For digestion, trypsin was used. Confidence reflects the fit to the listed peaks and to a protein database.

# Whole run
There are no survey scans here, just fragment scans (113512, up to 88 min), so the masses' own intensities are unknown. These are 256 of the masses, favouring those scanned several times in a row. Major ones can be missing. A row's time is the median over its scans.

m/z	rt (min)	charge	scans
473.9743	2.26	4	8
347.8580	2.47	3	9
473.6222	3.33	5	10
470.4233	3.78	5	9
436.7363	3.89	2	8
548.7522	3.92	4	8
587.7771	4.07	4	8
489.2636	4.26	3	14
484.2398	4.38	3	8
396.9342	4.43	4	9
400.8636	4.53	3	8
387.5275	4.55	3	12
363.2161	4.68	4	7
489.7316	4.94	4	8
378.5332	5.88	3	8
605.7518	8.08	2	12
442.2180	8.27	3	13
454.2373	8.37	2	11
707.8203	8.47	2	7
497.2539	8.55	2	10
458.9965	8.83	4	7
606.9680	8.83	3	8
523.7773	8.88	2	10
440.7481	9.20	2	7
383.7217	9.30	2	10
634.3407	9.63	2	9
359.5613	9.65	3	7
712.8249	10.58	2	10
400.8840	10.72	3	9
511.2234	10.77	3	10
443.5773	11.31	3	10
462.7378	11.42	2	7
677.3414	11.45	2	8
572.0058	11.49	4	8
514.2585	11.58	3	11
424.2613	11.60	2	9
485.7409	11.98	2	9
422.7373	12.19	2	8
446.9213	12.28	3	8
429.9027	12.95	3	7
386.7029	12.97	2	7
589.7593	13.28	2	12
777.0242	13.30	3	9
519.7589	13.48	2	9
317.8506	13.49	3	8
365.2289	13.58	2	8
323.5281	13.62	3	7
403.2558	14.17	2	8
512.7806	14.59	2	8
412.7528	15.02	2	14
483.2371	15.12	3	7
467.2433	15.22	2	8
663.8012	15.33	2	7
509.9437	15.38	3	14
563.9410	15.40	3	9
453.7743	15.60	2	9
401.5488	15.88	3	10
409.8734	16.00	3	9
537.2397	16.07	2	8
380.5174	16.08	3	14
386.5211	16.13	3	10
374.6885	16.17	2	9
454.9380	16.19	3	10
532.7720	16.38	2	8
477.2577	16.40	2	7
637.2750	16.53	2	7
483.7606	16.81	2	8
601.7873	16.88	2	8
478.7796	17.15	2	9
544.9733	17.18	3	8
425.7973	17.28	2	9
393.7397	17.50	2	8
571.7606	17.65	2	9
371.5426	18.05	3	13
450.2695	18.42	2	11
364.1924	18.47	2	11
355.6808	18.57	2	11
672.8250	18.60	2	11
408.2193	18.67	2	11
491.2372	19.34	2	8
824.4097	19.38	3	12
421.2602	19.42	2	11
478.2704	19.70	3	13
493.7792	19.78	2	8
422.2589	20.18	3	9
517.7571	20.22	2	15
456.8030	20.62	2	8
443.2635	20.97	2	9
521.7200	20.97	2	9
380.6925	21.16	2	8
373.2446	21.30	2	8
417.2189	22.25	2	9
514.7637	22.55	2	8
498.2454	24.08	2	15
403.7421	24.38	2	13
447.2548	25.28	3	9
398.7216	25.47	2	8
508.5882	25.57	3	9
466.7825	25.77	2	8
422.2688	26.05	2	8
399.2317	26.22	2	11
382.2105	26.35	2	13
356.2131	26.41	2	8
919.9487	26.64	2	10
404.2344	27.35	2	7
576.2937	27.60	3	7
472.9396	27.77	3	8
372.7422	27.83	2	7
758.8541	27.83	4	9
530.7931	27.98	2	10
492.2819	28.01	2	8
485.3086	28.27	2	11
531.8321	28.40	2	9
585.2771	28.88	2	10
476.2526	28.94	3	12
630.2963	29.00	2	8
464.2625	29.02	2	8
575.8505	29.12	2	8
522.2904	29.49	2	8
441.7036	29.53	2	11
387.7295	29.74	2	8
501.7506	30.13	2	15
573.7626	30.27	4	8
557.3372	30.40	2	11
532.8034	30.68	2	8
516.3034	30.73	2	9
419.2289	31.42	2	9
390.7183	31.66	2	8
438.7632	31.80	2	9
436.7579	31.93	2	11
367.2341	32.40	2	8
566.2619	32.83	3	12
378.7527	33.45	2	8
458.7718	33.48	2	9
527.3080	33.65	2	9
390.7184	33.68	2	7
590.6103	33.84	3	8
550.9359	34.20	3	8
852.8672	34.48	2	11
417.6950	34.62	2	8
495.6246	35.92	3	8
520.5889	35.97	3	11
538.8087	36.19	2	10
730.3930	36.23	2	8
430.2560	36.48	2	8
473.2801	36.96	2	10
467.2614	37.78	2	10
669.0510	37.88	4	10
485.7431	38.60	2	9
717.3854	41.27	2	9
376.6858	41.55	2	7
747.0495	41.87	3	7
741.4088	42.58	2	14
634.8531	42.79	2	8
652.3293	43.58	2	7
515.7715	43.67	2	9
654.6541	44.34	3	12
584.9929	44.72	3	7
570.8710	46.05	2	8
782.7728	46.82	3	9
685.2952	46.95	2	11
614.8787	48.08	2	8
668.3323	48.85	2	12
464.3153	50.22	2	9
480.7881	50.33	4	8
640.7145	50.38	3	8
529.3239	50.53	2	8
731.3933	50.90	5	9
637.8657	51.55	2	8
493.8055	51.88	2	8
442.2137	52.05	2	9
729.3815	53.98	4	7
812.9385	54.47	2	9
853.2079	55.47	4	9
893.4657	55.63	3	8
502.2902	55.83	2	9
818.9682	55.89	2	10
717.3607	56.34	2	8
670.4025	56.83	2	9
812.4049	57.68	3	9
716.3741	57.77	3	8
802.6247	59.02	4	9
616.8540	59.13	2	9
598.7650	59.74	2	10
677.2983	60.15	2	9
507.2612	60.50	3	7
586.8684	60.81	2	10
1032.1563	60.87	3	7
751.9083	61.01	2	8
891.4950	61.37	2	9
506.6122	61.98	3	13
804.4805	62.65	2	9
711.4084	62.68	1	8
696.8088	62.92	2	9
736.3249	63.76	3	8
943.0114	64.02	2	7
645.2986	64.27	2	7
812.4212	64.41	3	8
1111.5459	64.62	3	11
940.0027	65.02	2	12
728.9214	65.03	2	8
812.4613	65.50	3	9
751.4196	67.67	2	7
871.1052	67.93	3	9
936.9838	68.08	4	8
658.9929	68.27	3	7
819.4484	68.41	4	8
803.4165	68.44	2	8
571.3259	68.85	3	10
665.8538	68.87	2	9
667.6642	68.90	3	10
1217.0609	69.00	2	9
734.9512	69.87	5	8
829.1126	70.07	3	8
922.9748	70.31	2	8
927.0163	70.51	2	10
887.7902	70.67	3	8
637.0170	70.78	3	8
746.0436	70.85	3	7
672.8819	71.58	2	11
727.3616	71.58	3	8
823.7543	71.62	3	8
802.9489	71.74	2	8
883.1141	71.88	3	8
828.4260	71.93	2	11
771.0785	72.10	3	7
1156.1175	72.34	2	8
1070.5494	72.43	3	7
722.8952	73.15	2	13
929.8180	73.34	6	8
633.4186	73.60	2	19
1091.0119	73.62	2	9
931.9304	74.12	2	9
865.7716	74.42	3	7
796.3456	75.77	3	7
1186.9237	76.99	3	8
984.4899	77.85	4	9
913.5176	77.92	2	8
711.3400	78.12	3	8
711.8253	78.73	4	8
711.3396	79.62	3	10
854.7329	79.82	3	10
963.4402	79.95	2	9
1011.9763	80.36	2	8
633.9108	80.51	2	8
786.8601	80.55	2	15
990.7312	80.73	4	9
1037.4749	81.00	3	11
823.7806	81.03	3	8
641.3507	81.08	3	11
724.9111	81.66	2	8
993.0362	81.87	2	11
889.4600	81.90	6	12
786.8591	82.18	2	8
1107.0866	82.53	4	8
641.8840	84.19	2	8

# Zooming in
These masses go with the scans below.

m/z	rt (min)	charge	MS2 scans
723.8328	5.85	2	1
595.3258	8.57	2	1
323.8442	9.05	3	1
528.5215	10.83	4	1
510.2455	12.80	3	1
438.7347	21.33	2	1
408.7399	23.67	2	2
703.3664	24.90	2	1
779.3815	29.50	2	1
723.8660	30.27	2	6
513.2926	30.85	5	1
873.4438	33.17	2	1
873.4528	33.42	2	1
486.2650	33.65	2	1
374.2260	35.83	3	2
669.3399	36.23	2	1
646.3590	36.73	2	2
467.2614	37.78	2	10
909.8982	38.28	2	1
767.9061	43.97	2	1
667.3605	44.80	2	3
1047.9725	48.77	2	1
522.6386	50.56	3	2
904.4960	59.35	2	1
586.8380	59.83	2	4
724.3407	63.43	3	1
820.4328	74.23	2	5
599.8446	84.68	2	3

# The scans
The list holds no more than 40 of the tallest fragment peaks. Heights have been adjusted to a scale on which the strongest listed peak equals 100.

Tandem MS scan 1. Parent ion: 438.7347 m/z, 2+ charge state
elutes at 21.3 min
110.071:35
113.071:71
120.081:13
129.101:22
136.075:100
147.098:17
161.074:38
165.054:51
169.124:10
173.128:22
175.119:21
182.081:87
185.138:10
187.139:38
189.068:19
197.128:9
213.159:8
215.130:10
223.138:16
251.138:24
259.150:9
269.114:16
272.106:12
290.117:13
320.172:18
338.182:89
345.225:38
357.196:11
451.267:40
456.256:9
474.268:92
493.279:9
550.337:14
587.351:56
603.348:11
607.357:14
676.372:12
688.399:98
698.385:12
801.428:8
Match: GMTIEGLR (confident)
Explained peaks:
175.119: y1
345.225: y3
474.268: y4
587.351: y5
688.399: y6
189.068: b2
290.117: b3
456.256: y4-H2O
801.428: y7-H2O
272.106: b3-H2O
161.074: a2

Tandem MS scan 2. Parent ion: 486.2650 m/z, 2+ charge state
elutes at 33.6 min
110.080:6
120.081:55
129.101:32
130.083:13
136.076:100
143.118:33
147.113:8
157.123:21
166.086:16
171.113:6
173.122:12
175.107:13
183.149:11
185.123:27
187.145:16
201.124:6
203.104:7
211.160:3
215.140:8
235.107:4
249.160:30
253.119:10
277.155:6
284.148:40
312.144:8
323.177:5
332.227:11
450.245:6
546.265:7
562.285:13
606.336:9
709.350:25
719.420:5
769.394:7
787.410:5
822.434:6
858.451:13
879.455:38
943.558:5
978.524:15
Match: unidentified

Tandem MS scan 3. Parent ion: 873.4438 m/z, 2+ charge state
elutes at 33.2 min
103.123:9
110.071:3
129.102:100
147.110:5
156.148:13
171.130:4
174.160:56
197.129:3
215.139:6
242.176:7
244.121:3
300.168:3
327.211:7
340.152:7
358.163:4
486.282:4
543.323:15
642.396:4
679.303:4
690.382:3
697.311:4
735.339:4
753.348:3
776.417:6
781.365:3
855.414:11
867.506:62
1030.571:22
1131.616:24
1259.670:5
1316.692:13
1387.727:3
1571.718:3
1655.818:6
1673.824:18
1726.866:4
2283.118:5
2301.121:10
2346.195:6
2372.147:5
Match: ELDAGQTYPQVGPLTR as its M+1 isotope (confident)
Explained peaks:
543.323: y5
642.396: y6
867.506: y8
1030.571: y9
1131.616: y10
1259.670: y11
1316.692: y12
1387.727: y13
358.163: b3
340.152: b3-H2O
697.311: b7-H2O
215.139: a2

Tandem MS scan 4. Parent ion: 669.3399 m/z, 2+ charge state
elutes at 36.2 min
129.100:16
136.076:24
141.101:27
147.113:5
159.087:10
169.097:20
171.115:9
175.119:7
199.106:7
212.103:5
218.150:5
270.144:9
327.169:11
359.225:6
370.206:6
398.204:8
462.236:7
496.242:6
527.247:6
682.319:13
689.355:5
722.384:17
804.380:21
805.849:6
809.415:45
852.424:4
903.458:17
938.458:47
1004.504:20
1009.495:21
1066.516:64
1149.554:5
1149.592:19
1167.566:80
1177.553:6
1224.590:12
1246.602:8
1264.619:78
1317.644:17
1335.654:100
Match: LGYTVDQVWEK (confident)
Explained peaks:
147.113: y1
462.236: y3
689.355: y5
804.380: y6
903.458: y7
1004.504: y8
1167.566: y9
1224.590: y10
171.115: b2
1149.554: y9-H2O
136.076: Y immonium

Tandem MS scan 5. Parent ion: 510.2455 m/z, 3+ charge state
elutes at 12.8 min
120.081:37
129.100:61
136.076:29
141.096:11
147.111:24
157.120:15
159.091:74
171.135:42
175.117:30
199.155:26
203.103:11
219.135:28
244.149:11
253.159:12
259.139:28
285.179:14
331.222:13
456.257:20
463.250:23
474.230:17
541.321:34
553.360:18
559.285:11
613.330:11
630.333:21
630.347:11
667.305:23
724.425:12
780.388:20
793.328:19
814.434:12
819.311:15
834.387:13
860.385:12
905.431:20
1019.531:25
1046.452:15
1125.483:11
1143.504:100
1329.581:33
Match: VVWPADDDSPDRR as its M+1 isotope (confident)
Explained peaks:
175.117: y1
331.222: y2
630.333: y5
860.385: y7
1046.452: y9
1143.504: y10
1329.581: y11
1125.483: y10-H2O
159.091: W immonium

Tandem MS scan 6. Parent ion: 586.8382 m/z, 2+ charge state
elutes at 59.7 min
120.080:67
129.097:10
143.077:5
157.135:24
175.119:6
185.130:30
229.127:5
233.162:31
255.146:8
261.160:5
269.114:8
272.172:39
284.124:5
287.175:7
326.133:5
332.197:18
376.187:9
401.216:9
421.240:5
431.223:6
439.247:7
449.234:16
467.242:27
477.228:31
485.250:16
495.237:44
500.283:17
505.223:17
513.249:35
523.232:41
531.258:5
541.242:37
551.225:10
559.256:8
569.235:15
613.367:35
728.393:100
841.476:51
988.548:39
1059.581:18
Match: LAFIDLVEPR (confident)
Explained peaks:
175.119: y1
272.172: y2
401.216: y3
500.283: y4
613.367: y5
728.393: y6
841.476: y7
421.240: y7^2
988.548: y8
1059.581: y9
185.130: b2
332.197: b3
255.146: y2-NH3
157.135: a2
261.160: int(FI)
376.187: int(FID)
120.080: F immonium

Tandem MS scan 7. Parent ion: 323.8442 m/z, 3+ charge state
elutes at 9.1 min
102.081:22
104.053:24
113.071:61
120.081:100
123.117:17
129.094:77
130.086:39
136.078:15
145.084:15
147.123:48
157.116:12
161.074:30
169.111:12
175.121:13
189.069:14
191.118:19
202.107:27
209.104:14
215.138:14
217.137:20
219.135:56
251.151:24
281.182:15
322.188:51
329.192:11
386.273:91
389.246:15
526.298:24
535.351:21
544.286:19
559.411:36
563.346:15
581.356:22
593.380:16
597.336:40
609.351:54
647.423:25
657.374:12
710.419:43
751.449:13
Match: AGMLAHLEK (confident)
Explained peaks:
389.246: y3
526.298: y4
597.336: y5
710.419: y6
130.086: y1-NH3
104.053: M immonium

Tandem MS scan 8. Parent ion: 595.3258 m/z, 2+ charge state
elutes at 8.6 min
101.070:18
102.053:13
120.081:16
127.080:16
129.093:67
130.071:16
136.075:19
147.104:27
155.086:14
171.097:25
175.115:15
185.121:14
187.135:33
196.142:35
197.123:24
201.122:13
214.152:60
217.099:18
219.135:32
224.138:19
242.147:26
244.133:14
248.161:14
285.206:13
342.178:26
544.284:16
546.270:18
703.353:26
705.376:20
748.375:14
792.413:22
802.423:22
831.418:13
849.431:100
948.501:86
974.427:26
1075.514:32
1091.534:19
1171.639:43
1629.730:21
Match: QIVGSSLQETK (confident)
Explained peaks:
248.161: y2
705.376: y6
792.413: y7
849.431: y8
948.501: y9
242.147: b2
831.418: y8-H2O
224.138: b2-H2O
101.070: a1
214.152: a2
102.053: E immonium

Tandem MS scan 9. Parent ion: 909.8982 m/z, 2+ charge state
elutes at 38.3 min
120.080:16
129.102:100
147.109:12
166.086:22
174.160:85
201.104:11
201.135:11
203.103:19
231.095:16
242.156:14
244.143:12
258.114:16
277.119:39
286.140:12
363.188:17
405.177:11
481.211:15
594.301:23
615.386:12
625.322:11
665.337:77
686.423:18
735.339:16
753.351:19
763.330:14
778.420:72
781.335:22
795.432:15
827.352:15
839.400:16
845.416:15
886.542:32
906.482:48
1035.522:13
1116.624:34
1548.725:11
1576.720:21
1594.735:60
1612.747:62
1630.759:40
Match: MSASDDTSAIFMTDTPK as its M+1 isotope (possible)
Explained peaks:
839.400: y7
129.102: y1-H2O
120.080: F immonium

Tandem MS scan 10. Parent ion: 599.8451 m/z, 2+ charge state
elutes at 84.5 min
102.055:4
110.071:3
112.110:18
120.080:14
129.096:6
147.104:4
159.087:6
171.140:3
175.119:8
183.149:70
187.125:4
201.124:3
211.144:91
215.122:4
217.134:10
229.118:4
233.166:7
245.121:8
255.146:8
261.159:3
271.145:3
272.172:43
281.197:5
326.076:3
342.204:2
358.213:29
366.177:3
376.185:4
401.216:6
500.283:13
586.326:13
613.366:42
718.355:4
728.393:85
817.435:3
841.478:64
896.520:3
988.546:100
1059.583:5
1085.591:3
Relative to scan 6, this peptide measures about 26.01 Da heavier. Shared peaks include scan 6's y2, y3, y4, y5, y6, y7, y8 and y9. Moved by the same mass: that scan's b2 to 211.144, b3 to 358.213.
Match: (+26.02)-LAFIDLVEPR (probable)
Explained peaks:
175.119: y1
272.172: y2
401.216: y3
500.283: y4
613.366: y5
728.393: y6
841.478: y7
988.546: y8
1059.583: y9
211.144: b2
358.213: b3
586.326: b5
255.146: y2-NH3
112.110: a1
183.149: a2
201.124: int(ID-CO)
229.118: int(ID)
233.166: int(FI-CO)
261.159: int(FI)
342.204: int(IDL)
376.185: int(FID)
102.055: E immonium
120.080: F immonium

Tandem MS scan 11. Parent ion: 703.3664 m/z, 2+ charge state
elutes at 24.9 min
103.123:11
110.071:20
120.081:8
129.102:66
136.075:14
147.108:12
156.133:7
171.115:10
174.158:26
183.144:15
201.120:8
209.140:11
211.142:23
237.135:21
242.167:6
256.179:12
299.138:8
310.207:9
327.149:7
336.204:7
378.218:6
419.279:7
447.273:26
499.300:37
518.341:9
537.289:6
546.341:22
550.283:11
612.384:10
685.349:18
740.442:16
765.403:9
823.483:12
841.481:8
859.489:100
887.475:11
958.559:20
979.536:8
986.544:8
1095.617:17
Match: LGANYM(+15.99)QLPINR (probable)
Explained peaks:
499.300: y4
612.384: y5
740.442: y6
887.475: y7
171.115: b2
823.483: y7-CH4SO
986.544: y8-CH4SO
136.075: Y immonium

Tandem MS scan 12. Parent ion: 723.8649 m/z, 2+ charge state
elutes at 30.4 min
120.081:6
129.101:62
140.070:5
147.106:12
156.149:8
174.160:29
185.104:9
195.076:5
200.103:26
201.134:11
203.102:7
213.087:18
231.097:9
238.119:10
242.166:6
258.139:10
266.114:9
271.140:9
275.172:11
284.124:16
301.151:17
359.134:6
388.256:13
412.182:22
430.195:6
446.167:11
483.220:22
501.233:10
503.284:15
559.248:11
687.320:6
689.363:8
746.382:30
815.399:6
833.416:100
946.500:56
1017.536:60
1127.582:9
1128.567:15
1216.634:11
Match: ETAQAISGWDLQK (confident)
Explained peaks:
275.172: y2
388.256: y3
503.284: y4
689.363: y5
746.382: y6
833.416: y7
946.500: y8
1017.536: y9
1216.634: y11
231.097: b2
430.195: b4
501.233: b5
815.399: y7-H2O
1127.582: y10-H2O
1128.567: y10-NH3
213.087: b2-H2O
284.124: b3-H2O
412.182: b4-H2O
483.220: b5-H2O
203.102: a2
200.103: int(AQ)
271.140: int(AQA)
301.151: int(TAQ)
359.134: int(GWD)
446.167: int(SGWD)

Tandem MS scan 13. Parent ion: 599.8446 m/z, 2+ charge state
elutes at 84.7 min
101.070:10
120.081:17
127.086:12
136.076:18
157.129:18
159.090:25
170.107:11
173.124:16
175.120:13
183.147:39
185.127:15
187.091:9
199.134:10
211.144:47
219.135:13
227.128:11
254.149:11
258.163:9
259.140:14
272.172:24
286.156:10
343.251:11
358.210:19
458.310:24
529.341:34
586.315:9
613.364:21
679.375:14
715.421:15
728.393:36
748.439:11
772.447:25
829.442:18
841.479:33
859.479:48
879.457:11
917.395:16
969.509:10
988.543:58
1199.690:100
The same precursor as scan 10 and at about the same time. Recurring here: that scan's b3, b5, y1, y2, y5, y6, y7 and y8.
Match: (+26.02)-LAFIDLVEPR (likely)
Explained peaks:
175.120: y1
272.172: y2
613.364: y5
728.393: y6
841.479: y7
988.543: y8
211.144: b2
358.210: b3
586.315: b5
183.147: a2
120.081: F immonium

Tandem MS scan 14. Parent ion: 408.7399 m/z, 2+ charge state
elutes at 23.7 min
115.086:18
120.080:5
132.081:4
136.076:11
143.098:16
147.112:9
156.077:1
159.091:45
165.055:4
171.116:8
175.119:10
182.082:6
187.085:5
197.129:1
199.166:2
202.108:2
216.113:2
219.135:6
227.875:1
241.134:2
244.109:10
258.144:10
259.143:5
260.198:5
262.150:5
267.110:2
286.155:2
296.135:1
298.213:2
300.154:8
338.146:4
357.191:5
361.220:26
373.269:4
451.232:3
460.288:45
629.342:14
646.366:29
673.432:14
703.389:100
Match: IGWVVSR (confident)
Explained peaks:
175.119: y1
262.150: y2
361.220: y3
460.288: y4
646.366: y5
703.389: y6
357.191: b3
629.342: y5-NH3
216.113: int(GW-CO)
244.109: int(GW)
286.155: int(WV)
159.091: W immonium

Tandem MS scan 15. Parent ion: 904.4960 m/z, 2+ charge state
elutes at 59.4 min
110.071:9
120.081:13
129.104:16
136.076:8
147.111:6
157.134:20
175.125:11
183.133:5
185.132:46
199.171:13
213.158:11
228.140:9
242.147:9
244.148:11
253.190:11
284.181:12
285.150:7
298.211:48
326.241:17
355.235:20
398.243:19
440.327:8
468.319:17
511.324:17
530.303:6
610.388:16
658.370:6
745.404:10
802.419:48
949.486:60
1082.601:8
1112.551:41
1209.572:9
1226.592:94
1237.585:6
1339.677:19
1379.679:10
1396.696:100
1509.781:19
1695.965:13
Match: ALLIGINYFGSQNQLR as its M+1 isotope (confident)
Explained peaks:
530.303: y4
658.370: y5
745.404: y6
802.419: y7
949.486: y8
1112.551: y9
1226.592: y10
1339.677: y11
1396.696: y12
1509.781: y13
185.132: b2
298.211: b3
468.319: b5
1209.572: y10-NH3
1379.679: y12-NH3
157.134: a2
440.327: a5
398.243: int(IGIN)
120.081: F immonium
136.076: Y immonium

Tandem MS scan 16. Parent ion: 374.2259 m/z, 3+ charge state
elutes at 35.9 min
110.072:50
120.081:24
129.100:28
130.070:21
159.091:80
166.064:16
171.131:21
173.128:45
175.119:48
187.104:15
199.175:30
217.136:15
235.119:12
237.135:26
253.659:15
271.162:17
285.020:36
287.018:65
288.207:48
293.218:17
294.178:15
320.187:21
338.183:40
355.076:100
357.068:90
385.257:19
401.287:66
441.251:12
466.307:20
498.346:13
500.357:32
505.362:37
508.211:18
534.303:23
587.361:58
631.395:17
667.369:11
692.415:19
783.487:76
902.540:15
Match: TVHPVWLLR (confident)
Explained peaks:
175.119: y1
288.207: y2
401.287: y3
587.361: y4
783.487: y6
338.183: b3
534.303: b5
173.128: a2
235.119: int(HP)
237.135: int(VH)
110.072: H immonium
159.091: W immonium

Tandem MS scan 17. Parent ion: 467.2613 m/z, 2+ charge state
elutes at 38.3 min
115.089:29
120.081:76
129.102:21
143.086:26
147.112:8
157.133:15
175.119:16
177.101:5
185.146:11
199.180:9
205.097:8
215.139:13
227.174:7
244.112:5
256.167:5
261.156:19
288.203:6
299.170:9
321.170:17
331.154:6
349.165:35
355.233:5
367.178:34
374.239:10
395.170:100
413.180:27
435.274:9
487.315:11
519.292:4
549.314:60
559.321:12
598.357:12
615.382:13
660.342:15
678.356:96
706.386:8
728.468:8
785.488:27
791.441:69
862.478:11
Match: AALENFLR (confident)
Explained peaks:
175.119: y1
288.203: y2
435.274: y3
549.314: y4
678.356: y5
791.441: y6
862.478: y7
256.167: b3
660.342: y5-H2O
115.089: a2
120.081: F immonium

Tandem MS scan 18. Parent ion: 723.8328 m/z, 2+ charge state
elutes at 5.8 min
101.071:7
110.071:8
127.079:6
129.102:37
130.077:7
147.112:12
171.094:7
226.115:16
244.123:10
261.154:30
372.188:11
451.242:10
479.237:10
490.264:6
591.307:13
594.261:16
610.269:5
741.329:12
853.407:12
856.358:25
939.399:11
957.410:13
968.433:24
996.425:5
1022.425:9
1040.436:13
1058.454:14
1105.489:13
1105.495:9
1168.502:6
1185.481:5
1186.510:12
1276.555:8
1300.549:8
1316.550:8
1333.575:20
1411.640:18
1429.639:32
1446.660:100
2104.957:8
Match: LGGNHDFDTTQNK (confident)
Explained peaks:
147.112: y1
261.154: y2
490.264: y4
591.307: y5
853.407: y7
968.433: y8
1105.489: y9
610.269: y10^2
1276.555: y11
1333.575: y12
479.237: b5
594.261: b6
741.329: b7
856.358: b8
957.410: b9
1058.454: b10
1186.510: b11
1300.549: b12
129.102: y1-H2O
372.188: y3-NH3
1316.550: y12-NH3
939.399: b9-H2O
1040.436: b10-H2O
1168.502: b11-H2O
451.242: a5
1446.660: prec
101.071: Q immonium
110.071: H immonium

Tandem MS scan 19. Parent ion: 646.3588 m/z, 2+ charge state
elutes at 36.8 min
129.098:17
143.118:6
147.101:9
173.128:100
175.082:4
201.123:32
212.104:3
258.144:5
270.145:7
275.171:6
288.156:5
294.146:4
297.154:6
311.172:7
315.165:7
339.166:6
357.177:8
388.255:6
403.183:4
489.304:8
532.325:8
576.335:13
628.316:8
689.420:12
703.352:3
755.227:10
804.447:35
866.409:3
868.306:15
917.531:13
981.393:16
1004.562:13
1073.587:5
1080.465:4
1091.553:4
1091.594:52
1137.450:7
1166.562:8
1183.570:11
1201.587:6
Match: SISSIDLSTLQK (confident)
Explained peaks:
275.171: y2
388.255: y3
489.304: y4
576.335: y5
689.420: y6
804.447: y7
917.531: y8
1004.562: y9
1091.594: y10
201.123: b2
288.156: b3
258.144: y2-NH3
1073.587: y10-H2O
270.145: b3-H2O
357.177: b4-H2O
173.128: a2
403.183: int(SSID)

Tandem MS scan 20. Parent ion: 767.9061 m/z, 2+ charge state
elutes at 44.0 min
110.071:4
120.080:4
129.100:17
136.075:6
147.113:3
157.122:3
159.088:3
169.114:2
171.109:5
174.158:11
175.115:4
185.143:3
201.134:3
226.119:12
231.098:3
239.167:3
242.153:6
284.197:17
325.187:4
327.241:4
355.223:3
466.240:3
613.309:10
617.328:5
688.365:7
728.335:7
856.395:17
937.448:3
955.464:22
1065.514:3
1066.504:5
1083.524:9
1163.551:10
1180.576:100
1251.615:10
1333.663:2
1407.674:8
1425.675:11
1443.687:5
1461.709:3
Match: LGLAPQVQDFYQR (confident)
Explained peaks:
466.240: y3
613.309: y4
728.335: y5
856.395: y6
955.464: y7
1083.524: y8
1180.576: y9
1251.615: y10
284.197: b3
937.448: y7-H2O
1065.514: y8-H2O
1066.504: y8-NH3
1163.551: y9-NH3
226.119: int(PQ)
325.187: int(PQV)
120.080: F immonium
136.075: Y immonium

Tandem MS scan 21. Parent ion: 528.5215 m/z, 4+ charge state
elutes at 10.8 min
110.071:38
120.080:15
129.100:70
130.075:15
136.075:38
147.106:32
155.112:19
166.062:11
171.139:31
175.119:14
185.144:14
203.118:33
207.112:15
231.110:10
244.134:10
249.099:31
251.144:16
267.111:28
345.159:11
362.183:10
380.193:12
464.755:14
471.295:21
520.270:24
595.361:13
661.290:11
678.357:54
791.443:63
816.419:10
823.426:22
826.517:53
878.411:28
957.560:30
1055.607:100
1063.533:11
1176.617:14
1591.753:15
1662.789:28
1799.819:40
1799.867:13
Match: VVIHAGQDDLGKGDTEESLK (probable)
Explained peaks:
878.411: y8
1063.533: y10
1176.617: y11
1591.753: y15
1662.789: y16
110.071: H immonium

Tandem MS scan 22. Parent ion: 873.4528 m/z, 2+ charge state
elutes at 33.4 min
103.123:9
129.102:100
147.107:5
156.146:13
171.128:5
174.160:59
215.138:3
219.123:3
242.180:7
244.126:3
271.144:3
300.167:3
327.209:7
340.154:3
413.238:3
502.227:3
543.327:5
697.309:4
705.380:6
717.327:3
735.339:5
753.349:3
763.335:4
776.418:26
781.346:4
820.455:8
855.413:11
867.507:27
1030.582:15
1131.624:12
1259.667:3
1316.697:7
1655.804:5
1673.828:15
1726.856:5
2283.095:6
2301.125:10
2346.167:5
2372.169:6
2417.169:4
Match: ELDAGQTYPQVGPLTR as its M+1 isotope (probable)
Explained peaks:
543.327: y5
867.507: y8
1030.582: y9
1131.624: y10
1259.667: y11
1316.697: y12
340.154: b3-H2O
697.309: b7-H2O
215.138: a2

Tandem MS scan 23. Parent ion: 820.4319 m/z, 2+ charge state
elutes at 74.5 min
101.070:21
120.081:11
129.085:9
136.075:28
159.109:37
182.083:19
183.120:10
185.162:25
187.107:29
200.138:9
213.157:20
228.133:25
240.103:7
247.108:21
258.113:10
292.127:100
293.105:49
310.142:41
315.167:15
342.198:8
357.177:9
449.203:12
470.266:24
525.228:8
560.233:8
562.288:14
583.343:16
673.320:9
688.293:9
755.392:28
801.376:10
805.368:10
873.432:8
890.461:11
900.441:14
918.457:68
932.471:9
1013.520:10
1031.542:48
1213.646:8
Match: IVEQLGDYLISVQY (confident)
Explained peaks:
182.083: y1
310.142: y2
213.157: b2
342.198: b3
470.266: b4
583.343: b5
755.392: b7
918.457: b8
1031.542: b9
292.127: y2-H2O
900.441: b8-H2O
1013.520: b9-H2O
1213.646: b11-H2O
185.162: a2
890.461: a8
187.107: int(SV)
200.138: int(VQ-CO)
228.133: int(VQ)
315.167: int(SVQ)
357.177: int(VEQ)
449.203: int(LGDY)
101.070: Q immonium
136.075: Y immonium

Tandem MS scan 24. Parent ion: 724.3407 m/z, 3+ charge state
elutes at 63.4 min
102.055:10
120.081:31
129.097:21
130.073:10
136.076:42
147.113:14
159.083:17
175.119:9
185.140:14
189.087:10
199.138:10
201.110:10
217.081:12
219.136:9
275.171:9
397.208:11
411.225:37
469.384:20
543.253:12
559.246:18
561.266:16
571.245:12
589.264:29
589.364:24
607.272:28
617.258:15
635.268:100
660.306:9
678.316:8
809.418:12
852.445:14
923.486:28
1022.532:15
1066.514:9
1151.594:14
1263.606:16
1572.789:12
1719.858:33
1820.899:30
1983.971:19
Match: GEYTFLRPWWDEISDGAK as its M+1 isotope (possible)
Explained peaks:
147.113: y1
275.171: y3
1572.789: y13
1719.858: y14
1820.899: y15
1983.971: y16
102.055: E immonium
120.081: F immonium
136.076: Y immonium

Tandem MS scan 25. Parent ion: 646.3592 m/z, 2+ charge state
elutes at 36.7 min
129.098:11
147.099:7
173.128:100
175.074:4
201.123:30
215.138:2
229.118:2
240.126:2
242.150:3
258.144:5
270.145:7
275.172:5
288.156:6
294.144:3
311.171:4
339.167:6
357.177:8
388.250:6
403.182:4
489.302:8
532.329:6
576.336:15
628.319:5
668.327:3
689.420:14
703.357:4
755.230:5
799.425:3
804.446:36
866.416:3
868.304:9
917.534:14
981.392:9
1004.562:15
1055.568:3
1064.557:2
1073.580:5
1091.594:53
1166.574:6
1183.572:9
The same precursor as scan 19 and at about the same time. Shared peaks include scan 19's y2, y4, y5, y6, y7, y8, y9 and y10.
Match: SISSIDLSTLQK (confident)
Explained peaks:
275.172: y2
489.302: y4
576.336: y5
689.420: y6
804.446: y7
917.534: y8
1004.562: y9
1091.594: y10
201.123: b2
288.156: b3
258.144: y2-NH3
1073.580: y10-H2O
270.145: b3-H2O
357.177: b4-H2O
173.128: a2
215.138: int(TL)
229.118: int(ID)
242.150: int(LQ)
403.182: int(SSID)

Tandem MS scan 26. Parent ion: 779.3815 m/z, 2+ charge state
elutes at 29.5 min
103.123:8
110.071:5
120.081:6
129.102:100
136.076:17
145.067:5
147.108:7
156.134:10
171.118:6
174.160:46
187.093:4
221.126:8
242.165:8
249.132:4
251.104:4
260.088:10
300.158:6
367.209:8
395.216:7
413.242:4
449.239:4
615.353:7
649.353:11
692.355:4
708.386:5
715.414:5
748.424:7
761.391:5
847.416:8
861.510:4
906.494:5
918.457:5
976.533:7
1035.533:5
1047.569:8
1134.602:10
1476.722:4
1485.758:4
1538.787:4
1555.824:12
Match: SGDYSADLVSLNTSK as its M+1 isotope (confident)
Explained peaks:
449.239: y4
649.353: y6
748.424: y7
861.510: y8
976.533: y9
1047.569: y10
1134.602: y11
260.088: b3
129.102: y1-H2O
136.076: Y immonium

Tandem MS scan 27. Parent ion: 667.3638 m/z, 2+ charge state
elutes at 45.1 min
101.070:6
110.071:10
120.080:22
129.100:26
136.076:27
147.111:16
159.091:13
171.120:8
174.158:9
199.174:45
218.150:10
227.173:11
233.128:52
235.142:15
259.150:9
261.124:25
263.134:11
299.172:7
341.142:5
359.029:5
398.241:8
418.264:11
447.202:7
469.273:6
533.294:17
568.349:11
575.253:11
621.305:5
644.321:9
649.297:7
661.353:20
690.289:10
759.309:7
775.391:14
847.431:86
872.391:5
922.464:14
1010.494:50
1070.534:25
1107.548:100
Match: LLPYWQDSIAK (confident)
Explained peaks:
147.111: y1
218.150: y2
418.264: y4
533.294: y5
661.353: y6
847.431: y7
1010.494: y8
1107.548: y9
227.173: b2
644.321: y6-NH3
233.128: int(PY-CO)
261.124: int(PY)
447.202: int(PYW)
690.289: int(PYWQD)
101.070: Q immonium
136.076: Y immonium
159.091: W immonium

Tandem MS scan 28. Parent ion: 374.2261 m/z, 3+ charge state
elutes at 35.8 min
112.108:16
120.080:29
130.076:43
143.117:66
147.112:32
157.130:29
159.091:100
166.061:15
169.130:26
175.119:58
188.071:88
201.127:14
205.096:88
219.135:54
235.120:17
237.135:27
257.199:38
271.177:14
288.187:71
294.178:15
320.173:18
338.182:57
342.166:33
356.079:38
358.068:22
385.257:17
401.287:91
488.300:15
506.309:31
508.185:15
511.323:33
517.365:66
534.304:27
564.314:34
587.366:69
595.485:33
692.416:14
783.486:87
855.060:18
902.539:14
Same precursor as scan 16 and at about the same time. Recurring here: scan 16's b3, b5, y1, y3, y4 and y6.
Match: TVHPVWLLR (confident)
Explained peaks:
175.119: y1
401.287: y3
587.366: y4
783.486: y6
338.182: b3
534.304: b5
271.177: y2-NH3
320.173: b3-H2O
506.309: a5
159.091: W immonium

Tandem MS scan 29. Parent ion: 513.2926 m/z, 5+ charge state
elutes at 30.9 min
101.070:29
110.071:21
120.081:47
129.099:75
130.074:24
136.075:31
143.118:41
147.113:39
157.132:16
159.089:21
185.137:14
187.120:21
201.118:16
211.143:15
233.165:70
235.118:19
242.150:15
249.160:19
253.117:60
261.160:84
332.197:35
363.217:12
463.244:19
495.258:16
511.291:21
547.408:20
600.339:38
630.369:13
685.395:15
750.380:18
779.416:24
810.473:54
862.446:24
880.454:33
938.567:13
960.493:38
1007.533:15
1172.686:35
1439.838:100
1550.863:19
Match: AVAHTIADTLQPGLPHKPLPADLGK as its M+2 isotope (probable)
Explained peaks:
147.113: y1
600.339: y6
810.473: y8
938.567: y9
1172.686: y11
1439.838: y14
242.150: b3
880.454: b9
1550.863: y15-NH3
862.446: b9-H2O
143.118: a2
363.217: int(PHK)
630.369: int(PGLPHK)
101.070: Q immonium
110.071: H immonium

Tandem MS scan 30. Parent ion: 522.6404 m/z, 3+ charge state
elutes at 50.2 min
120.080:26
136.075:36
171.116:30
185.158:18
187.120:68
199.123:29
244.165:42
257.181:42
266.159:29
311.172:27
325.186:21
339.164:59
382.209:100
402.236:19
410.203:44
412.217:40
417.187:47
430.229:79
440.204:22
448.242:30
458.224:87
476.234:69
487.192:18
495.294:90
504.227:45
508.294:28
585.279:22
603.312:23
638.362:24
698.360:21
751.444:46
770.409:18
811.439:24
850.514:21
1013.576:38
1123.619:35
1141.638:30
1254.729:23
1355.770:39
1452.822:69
Match: LPTIQYVLEHKPK (confident)
Explained peaks:
244.165: y2
638.362: y5
751.444: y6
850.514: y7
1013.576: y8
1141.638: y9
1254.729: y10
1355.770: y11
1452.822: y12
311.172: y5-NH3^2
1123.619: y9-H2O
603.312: int(PTIQY)
136.075: Y immonium

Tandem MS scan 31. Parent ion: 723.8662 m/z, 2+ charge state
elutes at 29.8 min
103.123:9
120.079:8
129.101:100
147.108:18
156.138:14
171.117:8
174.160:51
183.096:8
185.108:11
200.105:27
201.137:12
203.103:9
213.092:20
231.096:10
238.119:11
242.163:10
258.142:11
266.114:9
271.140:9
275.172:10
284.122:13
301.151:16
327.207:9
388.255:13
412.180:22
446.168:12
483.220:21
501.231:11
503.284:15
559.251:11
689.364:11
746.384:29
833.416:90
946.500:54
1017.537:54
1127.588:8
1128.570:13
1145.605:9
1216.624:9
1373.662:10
The same precursor as scan 12. Shared peaks include scan 12's y3, y4, y5, y6, y7, y8, y9 and y11.
Match: ETAQAISGWDLQK (confident)
Explained peaks:
275.172: y2
388.255: y3
503.284: y4
689.364: y5
746.384: y6
833.416: y7
946.500: y8
1017.537: y9
1145.605: y10
1216.624: y11
231.096: b2
501.231: b5
129.101: y1-H2O
258.142: y2-NH3
1127.588: y10-H2O
1128.570: y10-NH3
284.122: b3-H2O
412.180: b4-H2O
483.220: b5-H2O
203.103: a2
200.105: int(AQ)
271.140: int(AQA)
301.151: int(TAQ)
446.168: int(SGWD)

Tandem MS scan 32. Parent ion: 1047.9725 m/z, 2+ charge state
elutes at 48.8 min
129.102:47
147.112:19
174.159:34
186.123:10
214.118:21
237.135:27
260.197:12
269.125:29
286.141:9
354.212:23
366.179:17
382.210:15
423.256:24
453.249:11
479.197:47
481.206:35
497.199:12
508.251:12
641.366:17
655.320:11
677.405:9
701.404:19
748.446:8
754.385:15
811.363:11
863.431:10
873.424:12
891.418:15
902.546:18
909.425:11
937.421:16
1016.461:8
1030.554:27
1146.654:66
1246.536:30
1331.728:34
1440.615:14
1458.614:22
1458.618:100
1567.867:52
Match: unidentified

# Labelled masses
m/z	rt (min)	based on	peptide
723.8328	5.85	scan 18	LGGNHDFDTTQNK
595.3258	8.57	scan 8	QIVGSSLQETK
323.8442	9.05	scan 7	AGMLAHLEK
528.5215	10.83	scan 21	VVIHAGQDDLGKGDTEESLK
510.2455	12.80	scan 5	VVWPADDDSPDRR as its M+1 isotope
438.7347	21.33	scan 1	GMTIEGLR
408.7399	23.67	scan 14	IGWVVSR
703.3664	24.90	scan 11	LGANYM(+15.99)QLPINR
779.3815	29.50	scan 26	SGDYSADLVSLNTSK as its M+1 isotope
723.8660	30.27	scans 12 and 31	ETAQAISGWDLQK
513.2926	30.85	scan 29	AVAHTIADTLQPGLPHKPLPADLGK as its M+2 isotope
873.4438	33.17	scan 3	ELDAGQTYPQVGPLTR as its M+1 isotope
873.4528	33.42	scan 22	ELDAGQTYPQVGPLTR as its M+1 isotope
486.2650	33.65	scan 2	unknown
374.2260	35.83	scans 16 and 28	TVHPVWLLR
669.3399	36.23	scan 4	LGYTVDQVWEK
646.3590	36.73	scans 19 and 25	SISSIDLSTLQK
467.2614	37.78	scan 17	AALENFLR
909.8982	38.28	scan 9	MSASDDTSAIFMTDTPK as its M+1 isotope (uncertain)
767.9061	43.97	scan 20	LGLAPQVQDFYQR
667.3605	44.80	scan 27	LLPYWQDSIAK
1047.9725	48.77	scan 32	unknown
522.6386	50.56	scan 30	LPTIQYVLEHKPK
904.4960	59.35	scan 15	ALLIGINYFGSQNQLR as its M+1 isotope
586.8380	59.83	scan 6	LAFIDLVEPR
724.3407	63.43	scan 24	GEYTFLRPWWDEISDGAK as its M+1 isotope (only a guess)
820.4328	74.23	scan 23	IVEQLGDYLISVQY
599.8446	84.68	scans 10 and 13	(+26.02)-LAFIDLVEPR